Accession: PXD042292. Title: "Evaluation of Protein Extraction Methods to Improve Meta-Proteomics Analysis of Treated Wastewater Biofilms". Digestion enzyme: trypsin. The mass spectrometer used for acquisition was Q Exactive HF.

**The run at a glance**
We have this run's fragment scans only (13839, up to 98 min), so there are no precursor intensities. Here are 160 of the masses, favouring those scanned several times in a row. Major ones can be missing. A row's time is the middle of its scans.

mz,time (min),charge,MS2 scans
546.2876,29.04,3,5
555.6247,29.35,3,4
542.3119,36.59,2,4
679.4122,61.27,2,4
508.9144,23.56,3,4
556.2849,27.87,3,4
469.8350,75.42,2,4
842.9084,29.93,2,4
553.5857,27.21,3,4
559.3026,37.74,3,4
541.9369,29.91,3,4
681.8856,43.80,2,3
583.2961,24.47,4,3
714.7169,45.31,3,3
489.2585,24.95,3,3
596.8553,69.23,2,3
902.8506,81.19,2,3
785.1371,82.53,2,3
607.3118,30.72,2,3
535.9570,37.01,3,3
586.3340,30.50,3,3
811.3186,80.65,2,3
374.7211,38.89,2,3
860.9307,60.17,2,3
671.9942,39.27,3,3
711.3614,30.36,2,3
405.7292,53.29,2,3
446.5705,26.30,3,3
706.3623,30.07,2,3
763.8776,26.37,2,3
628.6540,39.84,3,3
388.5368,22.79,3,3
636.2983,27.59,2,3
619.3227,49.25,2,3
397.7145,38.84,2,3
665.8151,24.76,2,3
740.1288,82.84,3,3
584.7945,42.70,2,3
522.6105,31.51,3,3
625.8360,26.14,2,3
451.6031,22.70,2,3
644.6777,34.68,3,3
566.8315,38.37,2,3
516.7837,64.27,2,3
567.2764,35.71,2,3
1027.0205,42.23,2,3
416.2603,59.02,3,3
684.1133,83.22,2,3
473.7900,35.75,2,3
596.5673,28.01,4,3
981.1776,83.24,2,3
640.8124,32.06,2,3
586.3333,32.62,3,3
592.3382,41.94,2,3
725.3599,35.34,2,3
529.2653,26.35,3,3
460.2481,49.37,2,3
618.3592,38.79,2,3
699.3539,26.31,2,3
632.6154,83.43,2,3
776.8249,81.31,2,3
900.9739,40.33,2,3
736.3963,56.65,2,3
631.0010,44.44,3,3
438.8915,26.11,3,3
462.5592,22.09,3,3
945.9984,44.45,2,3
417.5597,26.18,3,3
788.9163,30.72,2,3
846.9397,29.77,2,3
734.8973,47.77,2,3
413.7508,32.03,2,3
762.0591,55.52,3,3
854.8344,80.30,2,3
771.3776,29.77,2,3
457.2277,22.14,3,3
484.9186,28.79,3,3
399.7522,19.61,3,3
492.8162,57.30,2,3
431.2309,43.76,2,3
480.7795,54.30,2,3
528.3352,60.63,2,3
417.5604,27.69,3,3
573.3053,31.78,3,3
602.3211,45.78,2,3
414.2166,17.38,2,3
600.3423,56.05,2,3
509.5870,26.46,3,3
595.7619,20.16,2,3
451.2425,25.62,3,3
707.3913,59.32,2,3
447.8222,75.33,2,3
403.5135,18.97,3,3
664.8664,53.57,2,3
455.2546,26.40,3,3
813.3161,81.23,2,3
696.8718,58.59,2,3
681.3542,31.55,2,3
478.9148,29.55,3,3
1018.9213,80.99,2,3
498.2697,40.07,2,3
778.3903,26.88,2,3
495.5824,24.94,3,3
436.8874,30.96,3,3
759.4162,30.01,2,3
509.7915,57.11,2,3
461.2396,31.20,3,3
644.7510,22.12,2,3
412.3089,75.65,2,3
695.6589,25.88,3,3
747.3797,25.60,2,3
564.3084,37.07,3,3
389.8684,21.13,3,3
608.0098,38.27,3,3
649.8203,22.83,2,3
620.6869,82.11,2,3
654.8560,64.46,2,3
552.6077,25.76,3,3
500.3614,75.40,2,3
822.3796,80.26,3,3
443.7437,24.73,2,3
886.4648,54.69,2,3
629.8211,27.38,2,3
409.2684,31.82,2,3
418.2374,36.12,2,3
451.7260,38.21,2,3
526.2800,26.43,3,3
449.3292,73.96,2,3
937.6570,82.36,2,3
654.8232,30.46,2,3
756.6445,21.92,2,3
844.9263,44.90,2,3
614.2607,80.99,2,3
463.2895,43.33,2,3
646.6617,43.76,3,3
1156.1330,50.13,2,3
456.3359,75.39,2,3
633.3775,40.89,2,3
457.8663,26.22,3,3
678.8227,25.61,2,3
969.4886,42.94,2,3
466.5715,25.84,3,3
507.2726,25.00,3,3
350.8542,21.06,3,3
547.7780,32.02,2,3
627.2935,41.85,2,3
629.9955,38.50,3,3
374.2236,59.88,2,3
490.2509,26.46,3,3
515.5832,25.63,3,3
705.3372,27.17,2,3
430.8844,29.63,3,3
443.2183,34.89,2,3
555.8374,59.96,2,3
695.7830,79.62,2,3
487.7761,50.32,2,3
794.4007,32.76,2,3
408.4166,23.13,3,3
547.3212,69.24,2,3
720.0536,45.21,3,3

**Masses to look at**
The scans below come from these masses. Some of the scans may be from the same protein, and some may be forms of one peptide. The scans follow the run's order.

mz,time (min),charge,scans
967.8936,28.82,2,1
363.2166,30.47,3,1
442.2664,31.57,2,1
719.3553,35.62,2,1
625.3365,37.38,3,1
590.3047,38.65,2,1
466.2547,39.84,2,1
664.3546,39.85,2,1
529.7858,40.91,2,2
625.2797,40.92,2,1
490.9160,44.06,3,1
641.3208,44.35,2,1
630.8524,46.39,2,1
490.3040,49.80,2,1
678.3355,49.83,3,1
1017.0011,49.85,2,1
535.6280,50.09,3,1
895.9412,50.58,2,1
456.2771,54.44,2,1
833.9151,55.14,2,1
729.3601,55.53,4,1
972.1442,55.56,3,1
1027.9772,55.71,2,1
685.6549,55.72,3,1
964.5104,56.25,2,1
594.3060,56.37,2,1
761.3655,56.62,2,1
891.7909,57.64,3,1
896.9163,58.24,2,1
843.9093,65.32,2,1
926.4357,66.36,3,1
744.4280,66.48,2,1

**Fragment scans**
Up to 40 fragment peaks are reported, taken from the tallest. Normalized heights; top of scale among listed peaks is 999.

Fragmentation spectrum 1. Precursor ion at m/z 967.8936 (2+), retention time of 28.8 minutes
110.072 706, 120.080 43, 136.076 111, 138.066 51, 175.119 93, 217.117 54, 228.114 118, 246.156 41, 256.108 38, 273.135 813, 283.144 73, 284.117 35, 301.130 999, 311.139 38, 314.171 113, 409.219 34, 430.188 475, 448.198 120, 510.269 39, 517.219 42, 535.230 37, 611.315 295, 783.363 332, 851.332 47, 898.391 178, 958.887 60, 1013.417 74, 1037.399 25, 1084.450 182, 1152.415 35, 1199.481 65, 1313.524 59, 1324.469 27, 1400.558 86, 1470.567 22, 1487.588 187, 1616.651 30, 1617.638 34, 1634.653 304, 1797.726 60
Interpreted peaks: y1 (175.119); y2 (246.156); y3 (409.219); y4 (510.269); y5 (611.315); y7 (783.363); y8 (898.391); y9 (1013.417); y10 (1084.450); y11 (1199.481); y12 (1313.524); y13 (1400.558); y14 (1487.588); y15 (1634.653); y16 (1797.726); b2 (301.130); b3 (448.198); b4 (535.230); b7 (851.332); b9 (1037.399); b10 (1152.415); b12 (1324.469); y14-17 (1470.567); y15-18 (1616.651); y15-17 (1617.638); b3-18 (430.188); b4-18 (517.219); a2 (273.135); prec-18(2+) (958.887); int. YF-28 (283.144); int. YF (311.139); immonium H (110.072); immonium F (120.080); immonium Y (136.076)
Suggested sequence: HYFSSNDADDGDTTYAR (confidence 99%)
Source protein: Putative outer membrane porin protein NmpC (nmpC, P21420, Escherichia coli)

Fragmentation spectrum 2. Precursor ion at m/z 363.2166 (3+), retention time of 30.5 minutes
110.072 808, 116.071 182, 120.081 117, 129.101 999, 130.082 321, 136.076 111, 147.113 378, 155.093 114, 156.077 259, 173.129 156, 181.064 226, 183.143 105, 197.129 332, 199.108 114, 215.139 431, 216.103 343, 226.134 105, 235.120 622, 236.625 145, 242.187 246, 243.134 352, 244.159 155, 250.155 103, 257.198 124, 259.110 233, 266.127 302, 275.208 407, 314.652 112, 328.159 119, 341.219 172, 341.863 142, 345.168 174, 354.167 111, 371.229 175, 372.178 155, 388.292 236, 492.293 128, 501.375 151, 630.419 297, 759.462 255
Interpreted peaks: y1 (147.113); y2 (275.208); y3 (388.292); y4 (501.375); y5 (630.419); y6 (759.462); y1-18 (129.101); y2-18 (257.198); y6-18(2+) (371.229); y8-17(2+) (492.293); int. LEE-18 (354.167); int. LEE (372.178)
Suggested sequence: SQLEEIIKK (confidence 99%)
Source protein: Universal stress protein F (uspF, P0A4P7, Escherichia coli)

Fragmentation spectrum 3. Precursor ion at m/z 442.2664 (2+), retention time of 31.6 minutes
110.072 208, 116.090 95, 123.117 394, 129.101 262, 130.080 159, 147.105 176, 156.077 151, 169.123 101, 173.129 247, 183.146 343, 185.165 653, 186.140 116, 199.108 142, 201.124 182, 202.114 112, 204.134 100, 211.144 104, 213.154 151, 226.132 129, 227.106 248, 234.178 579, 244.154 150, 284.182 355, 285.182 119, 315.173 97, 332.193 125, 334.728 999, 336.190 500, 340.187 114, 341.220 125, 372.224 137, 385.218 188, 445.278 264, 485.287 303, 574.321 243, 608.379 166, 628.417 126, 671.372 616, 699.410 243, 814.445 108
Interpreted peaks: -
Suggested sequence: unknown

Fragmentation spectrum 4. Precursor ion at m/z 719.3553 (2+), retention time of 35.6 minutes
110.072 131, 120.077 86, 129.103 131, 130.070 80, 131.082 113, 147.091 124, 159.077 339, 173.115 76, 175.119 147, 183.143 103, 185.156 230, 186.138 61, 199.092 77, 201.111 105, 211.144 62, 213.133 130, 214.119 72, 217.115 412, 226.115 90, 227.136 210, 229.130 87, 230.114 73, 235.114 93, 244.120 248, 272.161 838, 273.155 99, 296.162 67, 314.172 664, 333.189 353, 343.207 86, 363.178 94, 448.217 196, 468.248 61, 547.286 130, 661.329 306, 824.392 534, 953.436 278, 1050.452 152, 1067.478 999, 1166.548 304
Interpreted peaks: y1 (175.119); y3 (333.189); y4 (448.217); y5 (547.286); y6 (661.329); y7 (824.392); y8 (953.436); y9 (1067.478); y10 (1166.548); b2 (159.077); b3 (272.161); y9-17 (1050.452); b5-17 (468.248); a2 (131.082); int. VN (214.119)
Suggested sequence: SALVNEYNVDASR (confidence 99%)
Source protein: OmpA family protein (omp38, A0AAE8S0T6, Acinetobacter junii)

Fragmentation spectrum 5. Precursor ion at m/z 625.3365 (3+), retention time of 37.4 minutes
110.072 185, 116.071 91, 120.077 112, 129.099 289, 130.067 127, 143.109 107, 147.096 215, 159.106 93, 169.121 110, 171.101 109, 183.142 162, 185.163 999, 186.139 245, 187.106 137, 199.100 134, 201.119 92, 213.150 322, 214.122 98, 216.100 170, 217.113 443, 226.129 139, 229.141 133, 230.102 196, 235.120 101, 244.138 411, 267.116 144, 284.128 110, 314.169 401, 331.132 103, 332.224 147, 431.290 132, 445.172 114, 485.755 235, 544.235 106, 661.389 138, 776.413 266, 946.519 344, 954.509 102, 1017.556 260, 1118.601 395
Interpreted peaks: y3 (332.224); y6 (661.389); y7 (776.413); y9 (946.519); y10 (1017.556); y11 (1118.601); a2 (185.163)
Suggested sequence: LVNTDNVTAGIDTEVGKK (confidence 90%)
Source protein: Stress response regulator gls24 homolog (H9Q64_15625, A0A2S7M398, Enterococcus faecalis)

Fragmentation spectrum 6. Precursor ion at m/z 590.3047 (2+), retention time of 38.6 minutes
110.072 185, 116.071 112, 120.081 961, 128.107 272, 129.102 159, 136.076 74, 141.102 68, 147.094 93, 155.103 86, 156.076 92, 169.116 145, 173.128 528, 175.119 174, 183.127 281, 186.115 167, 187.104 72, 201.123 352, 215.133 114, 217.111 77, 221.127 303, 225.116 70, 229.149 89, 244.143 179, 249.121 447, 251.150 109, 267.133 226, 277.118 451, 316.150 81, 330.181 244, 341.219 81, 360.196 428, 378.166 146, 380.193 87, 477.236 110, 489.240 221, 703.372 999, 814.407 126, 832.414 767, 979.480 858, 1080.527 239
Interpreted peaks: y1 (175.119); y3 (360.196); y4 (489.240); y6 (703.372); y7 (832.414); y8 (979.480); y9 (1080.527); b2 (201.123); b4 (477.236); y7-18 (814.407); b3-18 (330.181); a2 (173.128); int. TF-28 (221.127); int. TF (249.121); int. FE (277.118); int. TFE (378.166); immonium F (120.081)
Suggested sequence: VTFEITEGQR (confidence 99%)
Source protein: Cold shock protein CspA (cspB, O33591, Staphylococcus aureus)

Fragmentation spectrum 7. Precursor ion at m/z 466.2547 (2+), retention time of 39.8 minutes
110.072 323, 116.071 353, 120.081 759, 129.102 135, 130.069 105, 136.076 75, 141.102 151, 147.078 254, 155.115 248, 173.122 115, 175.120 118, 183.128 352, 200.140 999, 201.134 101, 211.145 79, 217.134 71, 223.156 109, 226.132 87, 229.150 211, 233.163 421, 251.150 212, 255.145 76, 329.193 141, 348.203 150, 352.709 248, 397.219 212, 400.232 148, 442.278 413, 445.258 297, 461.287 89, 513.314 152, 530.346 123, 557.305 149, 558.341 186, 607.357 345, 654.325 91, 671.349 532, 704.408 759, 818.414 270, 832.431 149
Interpreted peaks: y1 (175.120); y3 (329.193); y4 (442.278); y5 (557.305); y6 (671.349); y7 (818.414); y2-17 (255.145); y6-17 (654.325); a2 (233.163); immonium F (120.081)
Suggested sequence: LFNDLGPR (confidence 98%)
Source protein: Large ribosomal subunit protein bL17 (rplQ, Q839D8, Enterococcus faecalis)

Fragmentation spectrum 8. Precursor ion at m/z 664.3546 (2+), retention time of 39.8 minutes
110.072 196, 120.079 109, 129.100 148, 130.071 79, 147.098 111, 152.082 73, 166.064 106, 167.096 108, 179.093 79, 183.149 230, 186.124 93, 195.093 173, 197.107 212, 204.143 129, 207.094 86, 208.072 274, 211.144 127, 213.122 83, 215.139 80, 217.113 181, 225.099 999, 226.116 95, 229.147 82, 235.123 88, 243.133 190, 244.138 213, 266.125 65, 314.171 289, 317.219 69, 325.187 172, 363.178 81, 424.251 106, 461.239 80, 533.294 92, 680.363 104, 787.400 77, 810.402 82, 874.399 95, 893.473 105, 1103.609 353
Interpreted peaks: y3 (317.219); y5 (533.294); y6 (680.363); y8 (893.473); y10 (1103.609); b2 (225.099); y2-18 (186.124); int. PIN (325.187); immonium H (110.072); immonium F (120.079)
Suggested sequence: SHPINVFSEIGK (confidence 90%)
Source protein: Arginine deiminase (arcA, Q93K67, Enterococcus faecalis)

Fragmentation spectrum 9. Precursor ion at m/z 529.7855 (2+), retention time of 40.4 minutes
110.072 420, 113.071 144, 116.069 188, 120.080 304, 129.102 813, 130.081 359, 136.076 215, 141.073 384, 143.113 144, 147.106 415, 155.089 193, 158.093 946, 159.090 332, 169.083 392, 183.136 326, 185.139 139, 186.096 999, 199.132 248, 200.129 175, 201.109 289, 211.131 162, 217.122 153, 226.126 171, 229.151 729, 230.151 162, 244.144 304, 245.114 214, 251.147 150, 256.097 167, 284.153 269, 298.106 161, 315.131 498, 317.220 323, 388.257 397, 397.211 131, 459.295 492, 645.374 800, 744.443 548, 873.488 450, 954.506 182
Interpreted peaks: y3 (317.220); y4 (388.257); y5 (459.295); y5(2+) (230.151); y6 (645.374); y7 (744.443); y8 (873.488); b3 (315.131); y1-18 (129.102); b3-17 (298.106); a2 (158.093); immonium W (159.090)
Suggested sequence: NAEVWAAGLK (confidence 99%)
Source protein: Putative outer membrane porin protein NmpC (nmpC, P21420, Escherichia coli)

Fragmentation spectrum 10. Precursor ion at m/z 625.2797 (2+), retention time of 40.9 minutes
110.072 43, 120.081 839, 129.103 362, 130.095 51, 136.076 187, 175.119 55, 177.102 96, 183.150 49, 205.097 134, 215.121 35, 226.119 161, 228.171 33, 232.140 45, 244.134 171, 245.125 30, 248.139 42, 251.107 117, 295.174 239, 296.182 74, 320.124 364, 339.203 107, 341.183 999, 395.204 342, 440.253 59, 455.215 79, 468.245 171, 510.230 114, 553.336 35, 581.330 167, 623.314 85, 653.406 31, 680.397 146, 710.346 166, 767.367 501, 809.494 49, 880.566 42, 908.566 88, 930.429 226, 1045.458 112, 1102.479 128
Interpreted peaks: y1 (175.119); y2 (232.140); y3 (395.204); y4 (510.230); y5 (623.314); y6 (710.346); y7 (767.367); y8 (930.429); y9 (1045.458); y10 (1102.479); b2 (205.097); b3 (320.124); a2 (177.102); immonium F (120.081); immonium Y (136.076)
Suggested sequence: FGDYGSIDYGR (confidence 99%)
Source protein: Putative outer membrane porin protein NmpC (nmpC, P21420, Escherichia coli)

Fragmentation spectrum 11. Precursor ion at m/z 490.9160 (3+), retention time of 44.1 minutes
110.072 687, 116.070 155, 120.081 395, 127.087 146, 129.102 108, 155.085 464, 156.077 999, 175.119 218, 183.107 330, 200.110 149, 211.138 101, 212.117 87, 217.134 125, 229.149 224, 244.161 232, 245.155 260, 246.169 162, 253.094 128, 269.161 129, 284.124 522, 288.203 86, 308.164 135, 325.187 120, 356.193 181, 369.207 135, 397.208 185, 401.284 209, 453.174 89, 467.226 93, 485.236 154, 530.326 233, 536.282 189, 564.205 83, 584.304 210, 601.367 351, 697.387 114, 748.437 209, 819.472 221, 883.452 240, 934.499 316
Interpreted peaks: y1 (175.119); y2 (288.203); y3 (401.284); y4 (530.326); y5 (601.367); y6 (748.437); y7 (819.472); y8 (934.499); y9(2+) (536.282); prec-17(3+) (485.236); int. AEHD (453.174); immonium H (110.072); immonium F (120.081)
Suggested sequence: AQAEHDAFAELLR (confidence 99%)
Source protein: Arginine deiminase (arcA, Q93K67, Enterococcus faecalis)

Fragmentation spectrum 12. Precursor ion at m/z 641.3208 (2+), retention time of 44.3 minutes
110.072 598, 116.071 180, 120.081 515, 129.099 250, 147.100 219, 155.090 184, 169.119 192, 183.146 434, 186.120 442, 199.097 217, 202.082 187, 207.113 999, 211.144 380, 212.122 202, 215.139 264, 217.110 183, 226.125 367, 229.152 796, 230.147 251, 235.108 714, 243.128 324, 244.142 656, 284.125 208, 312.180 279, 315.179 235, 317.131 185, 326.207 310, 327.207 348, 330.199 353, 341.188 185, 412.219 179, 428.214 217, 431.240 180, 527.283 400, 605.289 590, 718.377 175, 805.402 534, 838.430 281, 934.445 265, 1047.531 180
Interpreted peaks: y6 (605.289); y7 (718.377); y8 (805.402); y9 (934.445); y10 (1047.531); b2 (235.108); a2 (207.113); immonium F (120.081)
Suggested sequence: SFLESLGSDQAK (confidence 90%)
Source protein: Chaperone protein HtpG (htpG, P0A6Z5, Escherichia coli)

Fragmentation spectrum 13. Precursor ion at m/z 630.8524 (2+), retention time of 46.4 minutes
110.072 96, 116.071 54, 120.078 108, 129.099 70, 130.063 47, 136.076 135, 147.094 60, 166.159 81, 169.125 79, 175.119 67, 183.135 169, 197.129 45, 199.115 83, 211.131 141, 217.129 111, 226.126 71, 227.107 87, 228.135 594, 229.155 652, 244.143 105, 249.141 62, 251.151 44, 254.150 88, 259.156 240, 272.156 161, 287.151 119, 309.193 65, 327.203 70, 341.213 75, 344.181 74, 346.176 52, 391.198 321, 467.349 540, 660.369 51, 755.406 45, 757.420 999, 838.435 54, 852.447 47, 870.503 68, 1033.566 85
Interpreted peaks: y1 (175.119); y6 (660.369); y7 (757.420); y8 (870.503); y9 (1033.566); b2 (228.135); b3 (391.198); immonium Y (136.076)
Suggested sequence: LNYIPGSELVR (confidence 99%)
Source protein: Arginine deiminase (arcA, Q93K67, Enterococcus faecalis)

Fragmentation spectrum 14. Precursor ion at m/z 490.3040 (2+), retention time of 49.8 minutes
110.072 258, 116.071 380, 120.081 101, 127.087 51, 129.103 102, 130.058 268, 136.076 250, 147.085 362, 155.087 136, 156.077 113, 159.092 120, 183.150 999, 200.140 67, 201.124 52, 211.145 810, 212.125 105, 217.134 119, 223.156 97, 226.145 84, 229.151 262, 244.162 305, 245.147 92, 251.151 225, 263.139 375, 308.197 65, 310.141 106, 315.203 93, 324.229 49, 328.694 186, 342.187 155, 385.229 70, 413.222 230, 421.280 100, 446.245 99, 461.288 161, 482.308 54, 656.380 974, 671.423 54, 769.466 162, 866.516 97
Interpreted peaks: -
Suggested sequence: no confident match

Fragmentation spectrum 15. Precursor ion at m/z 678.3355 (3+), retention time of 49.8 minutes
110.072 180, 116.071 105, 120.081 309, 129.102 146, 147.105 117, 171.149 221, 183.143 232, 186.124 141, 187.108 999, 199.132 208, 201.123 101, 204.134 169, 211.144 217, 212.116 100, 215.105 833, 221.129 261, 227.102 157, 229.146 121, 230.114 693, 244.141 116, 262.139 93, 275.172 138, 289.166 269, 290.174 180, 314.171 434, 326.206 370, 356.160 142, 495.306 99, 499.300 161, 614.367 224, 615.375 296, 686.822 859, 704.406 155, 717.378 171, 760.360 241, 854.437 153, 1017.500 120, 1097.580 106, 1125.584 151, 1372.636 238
Interpreted peaks: y2 (204.134); y3 (275.172); y7 (717.378); y8 (854.437); y9 (1017.500); y12 (1372.636); y12(2+) (686.822); y13(2+) (760.360); b2 (215.105); b3 (314.171); y1-18 (129.102); y2-18 (186.124); a2 (187.108); int. VT (201.123); int. PE (227.102); immonium H (110.072); immonium F (120.081)
Suggested sequence: DVVVTFPEEYHAEELAGK (confidence 99%)
Source protein: Trigger factor (tig, P66934, Staphylococcus aureus)

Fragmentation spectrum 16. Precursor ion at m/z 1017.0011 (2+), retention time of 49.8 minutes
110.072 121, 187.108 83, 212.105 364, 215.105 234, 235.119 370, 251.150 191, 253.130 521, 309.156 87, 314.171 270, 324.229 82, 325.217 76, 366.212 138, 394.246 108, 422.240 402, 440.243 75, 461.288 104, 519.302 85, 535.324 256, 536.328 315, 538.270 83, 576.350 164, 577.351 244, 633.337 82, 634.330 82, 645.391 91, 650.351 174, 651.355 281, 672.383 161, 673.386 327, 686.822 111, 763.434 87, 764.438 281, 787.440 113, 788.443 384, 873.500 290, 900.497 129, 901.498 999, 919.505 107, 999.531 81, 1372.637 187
Same neutral mass as scan 15, in a different charge state and at about the same time. Recurring here: that scan's b2, b3, y12 and y12(2+).
Interpreted peaks: y12 (1372.637); y12(2+) (686.822); b2 (215.105); b3 (314.171); a2 (187.108); immonium H (110.072)
Suggested sequence: DVVVTFPEEYHAEELAGK (confidence 60%); else another sequence or form (confidence 40%)
Source protein: Trigger factor (tig, P66934, Staphylococcus aureus), if the peptide is right

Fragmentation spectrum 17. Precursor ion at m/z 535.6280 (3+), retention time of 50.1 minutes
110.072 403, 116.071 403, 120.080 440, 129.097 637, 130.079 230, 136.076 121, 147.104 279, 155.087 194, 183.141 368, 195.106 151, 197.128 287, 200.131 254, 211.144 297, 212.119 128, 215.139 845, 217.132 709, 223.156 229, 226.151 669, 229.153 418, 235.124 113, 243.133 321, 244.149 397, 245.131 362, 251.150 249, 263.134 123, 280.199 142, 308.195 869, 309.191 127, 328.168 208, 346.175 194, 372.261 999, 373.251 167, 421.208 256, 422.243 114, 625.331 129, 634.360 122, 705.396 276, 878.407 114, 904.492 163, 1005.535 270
Interpreted peaks: y3 (372.261); y4(2+) (244.149); y5 (634.360); y6 (705.396); y8 (904.492); y9 (1005.535); y11(2+) (625.331); b2 (243.133); a2 (215.139); int. PFT-18 (328.168); int. PFT (346.175); immonium F (120.080)
Suggested sequence: EILPFTAQAFDPKK (confidence 99%)
Source protein: Alkyl hydroperoxide reductase C (ahpC, P0A0B5, Staphylococcus aureus)

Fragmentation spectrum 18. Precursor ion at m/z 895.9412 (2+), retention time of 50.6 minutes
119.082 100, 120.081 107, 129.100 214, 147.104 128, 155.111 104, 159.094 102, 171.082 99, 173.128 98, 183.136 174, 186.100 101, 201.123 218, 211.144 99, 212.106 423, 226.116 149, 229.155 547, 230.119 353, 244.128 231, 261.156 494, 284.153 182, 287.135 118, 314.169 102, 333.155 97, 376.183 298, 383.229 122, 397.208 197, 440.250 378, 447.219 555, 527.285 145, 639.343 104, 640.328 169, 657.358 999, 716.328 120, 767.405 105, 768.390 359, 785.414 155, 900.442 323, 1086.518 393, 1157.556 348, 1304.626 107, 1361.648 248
Interpreted peaks: y2 (261.156); y3 (376.183); y4 (447.219); y6 (657.358); y7 (785.414); y8 (900.442); y9 (1086.518); y10 (1157.556); y11 (1304.626); y12 (1361.648); b2 (201.123); y2-17 (244.128); y6-18 (639.343); y6-17 (640.328); y7-18 (767.405); y7-17 (768.390); a2 (173.128); int. PI (211.144); int. TQG (287.135); int. QGF (333.155); int. PIAD (397.208); immonium F (120.081); immonium W (159.094)
Suggested sequence: LSTQGFAWDQPIADNK (confidence 99%)
Source protein: OmpA family protein (omp38, A0AAE8S0T6, Acinetobacter junii)

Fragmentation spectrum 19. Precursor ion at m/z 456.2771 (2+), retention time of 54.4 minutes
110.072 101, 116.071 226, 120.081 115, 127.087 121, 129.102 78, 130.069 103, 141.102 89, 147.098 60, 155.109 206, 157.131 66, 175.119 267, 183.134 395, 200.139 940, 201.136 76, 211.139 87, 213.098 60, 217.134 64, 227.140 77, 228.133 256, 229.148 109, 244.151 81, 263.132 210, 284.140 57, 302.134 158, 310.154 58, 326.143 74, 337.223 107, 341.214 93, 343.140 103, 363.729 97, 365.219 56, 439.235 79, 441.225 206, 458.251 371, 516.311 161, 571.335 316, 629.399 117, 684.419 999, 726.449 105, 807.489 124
Interpreted peaks: y1 (175.119); y3 (458.251); y4 (571.335); y5 (684.419); b2 (228.133); y3-17 (441.225); a2 (200.139); int. PW (284.140)
Suggested sequence: INLLPWR (confidence 90%)
Source protein: Type IV pilus biogenesis protein PilN (L292_3111, S7WRY4, Acinetobacter junii)

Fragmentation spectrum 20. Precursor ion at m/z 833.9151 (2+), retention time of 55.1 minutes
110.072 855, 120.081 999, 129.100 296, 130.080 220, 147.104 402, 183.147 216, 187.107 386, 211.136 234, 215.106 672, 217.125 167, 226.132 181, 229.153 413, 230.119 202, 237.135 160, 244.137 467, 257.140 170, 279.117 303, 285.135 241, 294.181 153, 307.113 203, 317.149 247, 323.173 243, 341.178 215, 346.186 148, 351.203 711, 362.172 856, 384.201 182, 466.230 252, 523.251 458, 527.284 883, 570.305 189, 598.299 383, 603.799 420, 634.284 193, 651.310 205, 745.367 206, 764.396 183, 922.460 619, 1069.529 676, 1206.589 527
Interpreted peaks: y2 (294.181); y3 (351.203); y4 (466.230); y5 (523.251); y6 (651.310); y7 (764.396); y9 (922.460); y10 (1069.529); y11 (1206.589); y11(2+) (603.799); b3 (362.172); b5 (598.299); b6 (745.367); y6-17 (634.284); a2 (187.107); a5 (570.305); int. VH (237.135); int. HF-28 (257.140); int. HF (285.135); int. FVH (384.201); immonium H (110.072); immonium F (120.081)
Suggested sequence: DVFVHFSAIQGDGFK (confidence 99%)
Source protein: Cold shock domain-containing protein (DAI13_14200, A0A140GDI7, Enterococcus faecalis)

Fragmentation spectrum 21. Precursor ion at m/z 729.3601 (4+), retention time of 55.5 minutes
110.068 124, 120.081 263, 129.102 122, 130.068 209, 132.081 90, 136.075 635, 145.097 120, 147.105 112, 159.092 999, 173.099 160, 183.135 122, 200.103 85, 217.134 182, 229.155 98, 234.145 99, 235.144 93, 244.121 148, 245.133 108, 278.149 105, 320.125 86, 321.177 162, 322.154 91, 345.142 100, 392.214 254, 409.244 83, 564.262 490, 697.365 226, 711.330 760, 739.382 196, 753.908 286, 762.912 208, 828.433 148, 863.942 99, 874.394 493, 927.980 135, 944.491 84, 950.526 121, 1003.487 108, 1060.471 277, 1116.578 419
Interpreted peaks: y2 (234.145); y3 (321.177); y4 (392.214); y6 (564.262); y7 (711.330); y8 (874.394); y9 (1060.471); b4 (345.142); b10 (1003.487); b11 (1116.578); b15(2+) (762.912); b16(2+) (828.433); b18(2+) (927.980); y1-18 (129.102); b14-18(2+) (697.365); b15-18(2+) (753.908); a2 (145.097); int. AQ (200.103); int. LM (245.133); int. FGD (320.125); int. LPPT (409.244); immonium F (120.081); immonium Y (136.075); immonium W (159.092)
Suggested sequence: ATGDIATVHHLPPTLMAQWYFGDASSK (confidence 99%)
Source protein: Outer membrane protein W (ompW, P0A915, Escherichia coli)

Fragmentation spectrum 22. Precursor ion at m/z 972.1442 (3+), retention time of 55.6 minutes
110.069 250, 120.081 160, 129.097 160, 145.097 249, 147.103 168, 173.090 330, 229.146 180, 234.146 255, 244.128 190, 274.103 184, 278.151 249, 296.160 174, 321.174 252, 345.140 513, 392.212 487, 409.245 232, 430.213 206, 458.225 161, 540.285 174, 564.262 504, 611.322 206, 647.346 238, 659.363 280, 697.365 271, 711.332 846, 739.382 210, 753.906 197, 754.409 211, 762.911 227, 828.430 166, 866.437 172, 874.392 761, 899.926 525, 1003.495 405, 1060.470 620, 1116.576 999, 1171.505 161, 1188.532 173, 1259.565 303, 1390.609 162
Same neutral mass as scan 21, in a different charge state and at about the same time. Shared peaks include scan 21's b16(2+), y2, y3, y4, y6, y7, y8 and y9.
Interpreted peaks: y2 (234.146); y3 (321.174); y4 (392.212); y6 (564.262); y7 (711.332); y8 (874.392); y9 (1060.470); y10 (1188.532); y11 (1259.565); y12 (1390.609); y16(2+) (899.926); b2 (173.090); b4 (345.140); b5 (458.225); b9 (866.437); b10 (1003.495); b11 (1116.576); b15(2+) (762.911); b16(2+) (828.430); y10-17 (1171.505); b14-18(2+) (697.365); b15-18(2+) (753.906); a2 (145.097); int. TGD (274.103); int. PPT-18 (278.151); int. PPT (296.160); int. LPPT (409.245); int. PPTLM (540.285); int. PPTLMA (611.322); immonium H (110.069); immonium F (120.081); b15-18(2+) isotope (754.409)
Suggested sequence: ATGDIATVHHLPPTLMAQWYFGDASSK (confidence 99%)
Source protein: Outer membrane protein W (ompW, P0A915, Escherichia coli)

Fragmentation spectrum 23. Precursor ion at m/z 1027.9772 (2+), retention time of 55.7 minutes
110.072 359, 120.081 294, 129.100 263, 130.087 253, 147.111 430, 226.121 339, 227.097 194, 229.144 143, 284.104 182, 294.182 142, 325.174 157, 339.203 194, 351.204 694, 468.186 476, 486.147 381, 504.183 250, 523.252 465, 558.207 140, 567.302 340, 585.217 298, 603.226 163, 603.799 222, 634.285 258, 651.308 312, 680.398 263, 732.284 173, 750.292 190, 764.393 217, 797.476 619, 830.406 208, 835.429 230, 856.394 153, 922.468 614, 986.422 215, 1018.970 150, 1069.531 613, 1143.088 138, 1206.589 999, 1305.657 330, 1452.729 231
Relative to scan 20, the neutral mass is about 388.12 Da heavier. The peaks in common include scan 20's y3, y5, y6, y7, y9, y10, y11 and y11(2+). Moved by the same mass: that scan's b3 to 750.292 (b7 here), b5 to 986.422 (b9 here).
Interpreted peaks: y1 (147.111); y2 (294.182); y3 (351.204); y5 (523.252); y6 (651.308); y7 (764.393); y8 (835.429); y9 (922.468); y10 (1069.531); y11 (1206.589); y11(2+) (603.799); y12 (1305.657); y13 (1452.729); b6 (603.226); b7 (750.292); b9 (986.422); y1-17 (130.087); y6-17 (634.285); b5-18 (486.147); b6-18 (585.217); b7-18 (732.284); prec-18(2+) (1018.970); immonium H (110.072); immonium F (120.081)
Suggested sequence: EDGSDVFVHFSAIQGDGFK (confidence 99%)
Source protein: Cold shock domain-containing protein (DAI13_14200, A0A140GDI7, Enterococcus faecalis)

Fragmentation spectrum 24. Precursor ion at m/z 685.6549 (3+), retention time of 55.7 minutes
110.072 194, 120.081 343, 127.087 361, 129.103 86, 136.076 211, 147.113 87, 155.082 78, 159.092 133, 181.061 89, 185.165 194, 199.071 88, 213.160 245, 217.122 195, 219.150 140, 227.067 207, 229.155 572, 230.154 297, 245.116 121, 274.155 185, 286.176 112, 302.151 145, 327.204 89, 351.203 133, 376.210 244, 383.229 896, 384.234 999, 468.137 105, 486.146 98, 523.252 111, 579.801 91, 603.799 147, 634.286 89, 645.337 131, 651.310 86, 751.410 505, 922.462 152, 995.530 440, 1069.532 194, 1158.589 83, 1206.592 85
The same neutral mass as scan 23, at another charge and at about the same time. The peaks in common include that scan's y1, y3, y5, y6, y9, y10, y11 and y11(2+).
Interpreted peaks: y1 (147.113); y3 (351.203); y5 (523.252); y6 (651.310); y9 (922.462); y10 (1069.532); y11 (1206.592); y11(2+) (603.799); y1-18 (129.103); y6-17 (634.286); b2-18 (227.067); b5-18 (486.146); immonium H (110.072); immonium F (120.081)
Suggested sequence: EDGSDVFVHFSAIQGDGFK (confidence 90%)
Source protein: Cold shock domain-containing protein (DAI13_14200, A0A140GDI7, Enterococcus faecalis)

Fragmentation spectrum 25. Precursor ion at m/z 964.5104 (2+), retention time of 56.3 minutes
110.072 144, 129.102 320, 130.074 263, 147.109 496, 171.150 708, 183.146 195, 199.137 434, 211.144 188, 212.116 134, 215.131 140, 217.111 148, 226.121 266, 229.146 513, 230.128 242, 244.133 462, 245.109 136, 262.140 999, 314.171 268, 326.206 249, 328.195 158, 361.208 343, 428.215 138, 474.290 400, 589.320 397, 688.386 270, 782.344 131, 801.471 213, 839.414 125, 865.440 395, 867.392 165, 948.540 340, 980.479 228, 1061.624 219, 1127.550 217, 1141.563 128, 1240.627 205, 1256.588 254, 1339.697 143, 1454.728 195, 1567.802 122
Interpreted peaks: y2 (262.140); y3 (361.208); y4 (474.290); y5 (589.320); y6 (688.386); y7 (801.471); y8 (948.540); y9 (1061.624); y16(2+) (865.440); b9 (867.392); b10 (980.479); b11 (1127.550); b12 (1240.627); b13 (1339.697); b14 (1454.728); b15 (1567.802); y1-18 (129.102); y2-17 (245.109); a2 (171.150); immonium H (110.072)
Suggested sequence: VVSGGTDNHLFLVDLVDK (confidence 99%)
Source protein: Serine hydroxymethyltransferase (glyA, Q8XA55, Escherichia coli)

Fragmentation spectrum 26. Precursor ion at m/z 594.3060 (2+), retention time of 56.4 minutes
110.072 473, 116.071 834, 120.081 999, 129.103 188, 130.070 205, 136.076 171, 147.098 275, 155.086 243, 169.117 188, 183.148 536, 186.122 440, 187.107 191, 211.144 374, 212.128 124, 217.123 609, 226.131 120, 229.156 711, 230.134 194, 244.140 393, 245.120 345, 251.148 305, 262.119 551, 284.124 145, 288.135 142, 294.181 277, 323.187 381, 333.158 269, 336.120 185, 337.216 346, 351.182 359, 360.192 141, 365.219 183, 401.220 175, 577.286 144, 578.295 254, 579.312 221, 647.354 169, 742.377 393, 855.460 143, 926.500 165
Interpreted peaks: y2 (294.181); y5 (579.312); y6 (742.377); y7 (855.460); y8 (926.500); b2 (262.119); b3 (333.158); y1-18 (129.103); int. YGD (336.120); immonium F (120.081); immonium Y (136.076)
Suggested sequence: FNALYGDIFK (confidence 99%)
Source protein: Tryptophan--tRNA ligase (trpS, P67589, Escherichia coli)

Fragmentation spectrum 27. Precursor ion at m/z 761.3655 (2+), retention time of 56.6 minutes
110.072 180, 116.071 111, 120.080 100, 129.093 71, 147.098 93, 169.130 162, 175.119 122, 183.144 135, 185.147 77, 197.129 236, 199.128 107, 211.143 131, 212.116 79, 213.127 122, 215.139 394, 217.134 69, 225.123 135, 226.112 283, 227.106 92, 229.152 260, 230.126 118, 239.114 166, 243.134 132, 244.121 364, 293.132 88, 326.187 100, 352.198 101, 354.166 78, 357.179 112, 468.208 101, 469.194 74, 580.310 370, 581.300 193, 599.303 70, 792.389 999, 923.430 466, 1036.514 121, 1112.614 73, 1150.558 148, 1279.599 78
Interpreted peaks: y1 (175.119); y4 (580.310); y6 (792.389); y7 (923.430); y8 (1036.514); y9 (1150.558); y10 (1279.599); b2 (243.134); b5 (599.303); b2-18 (225.123); b3-18 (354.166); b4-18 (468.208); b4-17 (469.194); a2 (215.139); int. LEN (357.179)
Suggested sequence: ELENLMPDYLER (confidence 99%)
Source protein: Arginine deiminase (arcA, Q93K67, Enterococcus faecalis)

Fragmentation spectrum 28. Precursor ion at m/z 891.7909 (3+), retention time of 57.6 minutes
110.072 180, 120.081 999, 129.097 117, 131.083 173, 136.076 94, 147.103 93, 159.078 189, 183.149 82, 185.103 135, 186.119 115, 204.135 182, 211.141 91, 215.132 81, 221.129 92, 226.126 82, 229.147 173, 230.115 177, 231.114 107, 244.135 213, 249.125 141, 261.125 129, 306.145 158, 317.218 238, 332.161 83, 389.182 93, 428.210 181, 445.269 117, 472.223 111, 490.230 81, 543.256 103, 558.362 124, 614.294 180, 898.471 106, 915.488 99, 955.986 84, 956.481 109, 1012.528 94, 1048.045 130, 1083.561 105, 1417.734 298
Interpreted peaks: y2 (204.135); y3 (317.218); y5 (558.362); y9 (915.488); y13 (1417.734); y17(2+) (898.471); y18(2+) (955.986); y19(2+) (1012.528); y20(2+) (1048.045); y21(2+) (1083.561); b2 (159.078); b3 (306.145); b4-18 (389.182); b5-18 (490.230); a2 (131.083); int. FT-28 (221.129); int. FT-18 (231.114); int. FT (249.125); immonium H (110.072); immonium F (120.081); immonium Y (136.076); y18(2+) isotope (956.481)
Suggested sequence: SAFTTAAIDLGAHPEYLGANDIQLGK (confidence 99%)
Source protein: Ornithine carbamoyltransferase, catabolic (arcB, Q839Q5, Enterococcus faecalis)

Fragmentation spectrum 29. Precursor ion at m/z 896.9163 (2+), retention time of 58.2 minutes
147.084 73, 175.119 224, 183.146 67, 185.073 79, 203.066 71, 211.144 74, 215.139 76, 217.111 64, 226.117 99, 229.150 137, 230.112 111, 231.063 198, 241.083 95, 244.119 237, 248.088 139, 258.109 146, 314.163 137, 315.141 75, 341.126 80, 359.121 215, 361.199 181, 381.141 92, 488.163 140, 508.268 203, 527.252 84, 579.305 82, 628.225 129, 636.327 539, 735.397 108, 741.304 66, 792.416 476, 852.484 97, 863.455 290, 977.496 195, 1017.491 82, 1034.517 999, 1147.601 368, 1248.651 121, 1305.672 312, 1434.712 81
Interpreted peaks: y1 (175.119); y2 (361.199); y3 (508.268); y4 (579.305); y5 (636.327); y6 (735.397); y7 (792.416); y8 (863.455); y9 (977.496); y10 (1034.517); y11 (1147.601); y12 (1248.651); y13 (1305.672); y14 (1434.712); b2 (231.063); b3 (359.121); b4 (488.163); y10-17 (1017.491); b6-18 (628.225); b7-18 (741.304); a2 (203.066); int. TL (215.139); int. QE-28 (230.112); int. QE (258.109)
Suggested sequence: DDQEGTLGNAGVGAFWR (confidence 99%)
Source protein: OmpA family protein (omp38, A0AAE8S0T6, Acinetobacter junii)

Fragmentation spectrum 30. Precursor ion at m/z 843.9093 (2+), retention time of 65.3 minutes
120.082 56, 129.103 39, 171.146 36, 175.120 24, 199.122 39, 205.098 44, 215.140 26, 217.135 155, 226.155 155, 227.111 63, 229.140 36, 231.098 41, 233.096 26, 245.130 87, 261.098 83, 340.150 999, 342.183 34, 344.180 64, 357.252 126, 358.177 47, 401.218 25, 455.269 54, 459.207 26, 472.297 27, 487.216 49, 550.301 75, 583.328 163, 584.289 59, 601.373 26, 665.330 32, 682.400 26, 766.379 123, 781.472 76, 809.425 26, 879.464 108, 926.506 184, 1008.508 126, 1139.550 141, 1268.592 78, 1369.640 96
Interpreted peaks: y1 (175.120); y4 (550.301); y5 (665.330); y6 (766.379); y7 (879.464); y8 (1008.508); y9 (1139.550); y10 (1268.592); y11 (1369.640); b2 (205.098); b4-18 (401.218); immonium F (120.082)
Suggested sequence: FGITEMEITDEVFR (confidence 99%)
Source protein: Ornithine carbamoyltransferase, catabolic (arcB, Q839Q5, Enterococcus faecalis)

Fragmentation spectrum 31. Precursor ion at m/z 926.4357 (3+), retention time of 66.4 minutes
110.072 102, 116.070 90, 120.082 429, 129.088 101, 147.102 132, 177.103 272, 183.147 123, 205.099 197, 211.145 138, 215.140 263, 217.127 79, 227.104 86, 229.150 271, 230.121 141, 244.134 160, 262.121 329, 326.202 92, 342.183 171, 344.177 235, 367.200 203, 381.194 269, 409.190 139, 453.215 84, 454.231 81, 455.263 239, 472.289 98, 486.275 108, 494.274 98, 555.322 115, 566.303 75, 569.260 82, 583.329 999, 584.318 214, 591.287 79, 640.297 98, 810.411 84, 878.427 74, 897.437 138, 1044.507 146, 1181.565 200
Interpreted peaks: y3 (367.200); y5 (569.260); y6 (640.297); y8 (810.411); y9 (897.437); y10 (1044.507); y11 (1181.565); y11(2+) (591.287); y17(2+) (878.427); b2 (205.099); b3 (262.121); b4 (409.190); a2 (177.103); a4 (381.194); immonium H (110.072); immonium F (120.082)
Suggested sequence: GFGFIEQENGGDVFVHFSGIASDGYK (confidence 90%)
Source protein: Cold shock protein CspA (cspB, O33591, Staphylococcus aureus)

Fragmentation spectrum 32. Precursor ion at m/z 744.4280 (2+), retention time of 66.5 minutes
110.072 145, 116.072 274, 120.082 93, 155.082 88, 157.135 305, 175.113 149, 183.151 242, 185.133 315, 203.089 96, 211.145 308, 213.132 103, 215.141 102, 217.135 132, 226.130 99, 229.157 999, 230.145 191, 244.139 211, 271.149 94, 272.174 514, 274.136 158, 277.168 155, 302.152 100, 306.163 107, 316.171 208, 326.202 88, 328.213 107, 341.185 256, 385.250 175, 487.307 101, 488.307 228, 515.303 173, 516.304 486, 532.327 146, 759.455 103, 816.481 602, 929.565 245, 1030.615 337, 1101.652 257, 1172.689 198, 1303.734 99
Interpreted peaks: y2 (272.174); y4 (532.327); y6 (759.455); y7 (816.481); y8 (929.565); y9 (1030.615); y10 (1101.652); y11 (1172.689); y12 (1303.734); b2 (185.133); b3 (316.171); y4-17 (515.303); a2 (157.135); immonium F (120.082)
Suggested sequence: AIMAATLGNLFIPR (confidence 99%)
Source protein: Ornithine carbamoyltransferase, catabolic (arcB, Q839Q5, Enterococcus faecalis)

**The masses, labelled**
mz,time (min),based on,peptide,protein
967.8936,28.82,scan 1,HYFSSNDADDGDTTYAR,nmpC
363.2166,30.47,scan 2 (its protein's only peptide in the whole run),SQLEEIIKK,uspF (rests on one peptide)
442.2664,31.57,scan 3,unknown,-
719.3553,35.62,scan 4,SALVNEYNVDASR,omp38
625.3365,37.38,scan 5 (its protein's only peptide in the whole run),LVNTDNVTAGIDTEVGKK,Stress response regulator gls24 homolog (A0A2S7M398) (rests on one peptide)
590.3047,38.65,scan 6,VTFEITEGQR,cspB
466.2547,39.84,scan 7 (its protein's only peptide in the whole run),LFNDLGPR,rplQ (rests on one peptide)
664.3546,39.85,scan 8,SHPINVFSEIGK,arcA
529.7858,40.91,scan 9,NAEVWAAGLK,nmpC
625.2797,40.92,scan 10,FGDYGSIDYGR,nmpC
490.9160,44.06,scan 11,AQAEHDAFAELLR,arcA
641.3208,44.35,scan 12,SFLESLGSDQAK,htpG
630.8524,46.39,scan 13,LNYIPGSELVR,arcA
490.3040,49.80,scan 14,unknown,-
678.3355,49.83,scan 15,DVVVTFPEEYHAEELAGK,tig
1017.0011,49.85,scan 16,DVVVTFPEEYHAEELAGK (uncertain),"tig, if the peptide is right"
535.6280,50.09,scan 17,EILPFTAQAFDPKK,ahpC
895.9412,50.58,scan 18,LSTQGFAWDQPIADNK,omp38
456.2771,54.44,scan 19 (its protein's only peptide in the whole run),INLLPWR,Type IV pilus biogenesis protein PilN (S7WRY4) (rests on one peptide)
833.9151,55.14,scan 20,DVFVHFSAIQGDGFK,Cold shock domain-containing protein (A0A140GDI7)
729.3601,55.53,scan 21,ATGDIATVHHLPPTLMAQWYFGDASSK,ompW
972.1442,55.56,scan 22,ATGDIATVHHLPPTLMAQWYFGDASSK,ompW
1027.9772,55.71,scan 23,EDGSDVFVHFSAIQGDGFK,Cold shock domain-containing protein (A0A140GDI7)
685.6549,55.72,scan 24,EDGSDVFVHFSAIQGDGFK,Cold shock domain-containing protein (A0A140GDI7)
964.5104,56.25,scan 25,VVSGGTDNHLFLVDLVDK,glyA
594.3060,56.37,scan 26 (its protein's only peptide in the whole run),FNALYGDIFK,trpS (rests on one peptide)
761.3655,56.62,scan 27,ELENLMPDYLER,arcA
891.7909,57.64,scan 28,SAFTTAAIDLGAHPEYLGANDIQLGK,arcB
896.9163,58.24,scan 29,DDQEGTLGNAGVGAFWR,omp38
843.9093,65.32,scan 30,FGITEMEITDEVFR,arcB
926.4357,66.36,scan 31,GFGFIEQENGGDVFVHFSGIASDGYK,cspB
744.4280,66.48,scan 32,AIMAATLGNLFIPR,arcB

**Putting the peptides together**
- Scans 1, 9 and 10: 3 peptides of Putative outer membrane porin protein NmpC (nmpC, P21420, Escherichia coli). These scans cover residues 44-60, 107-117 and 237-246 of its 365 residues.
- Scans 4, 18 and 29: 3 peptides of OmpA family protein (omp38, A0AAE8S0T6, Acinetobacter junii). These scans cover residues 140-156 and 288-316 of its 346 residues.
- Scans 6 and 31: 2 peptides of Cold shock protein CspA (cspB, O33591, Staphylococcus aureus). These scans cover residues 14-39 and 47-56 of its 66 residues.
- Scans 8, 11, 13 and 27: 4 peptides of Arginine deiminase (arcA, Q93K67, Enterococcus faecalis). These scans cover residues 2-13, 25-36, 48-60 and 381-391 of its 408 residues.
- Scans 20, 23 and 24: 2 peptides of Cold shock domain-containing protein (DAI13_14200, A0A140GDI7, Enterococcus faecalis). These scans cover residues 21-39 of its 66 residues.
- Scans 28, 30 and 32: 3 peptides of Ornithine carbamoyltransferase, catabolic (arcB, Q839Q5, Enterococcus faecalis). These scans cover residues 62-87, 293-306 and 325-338 of its 339 residues.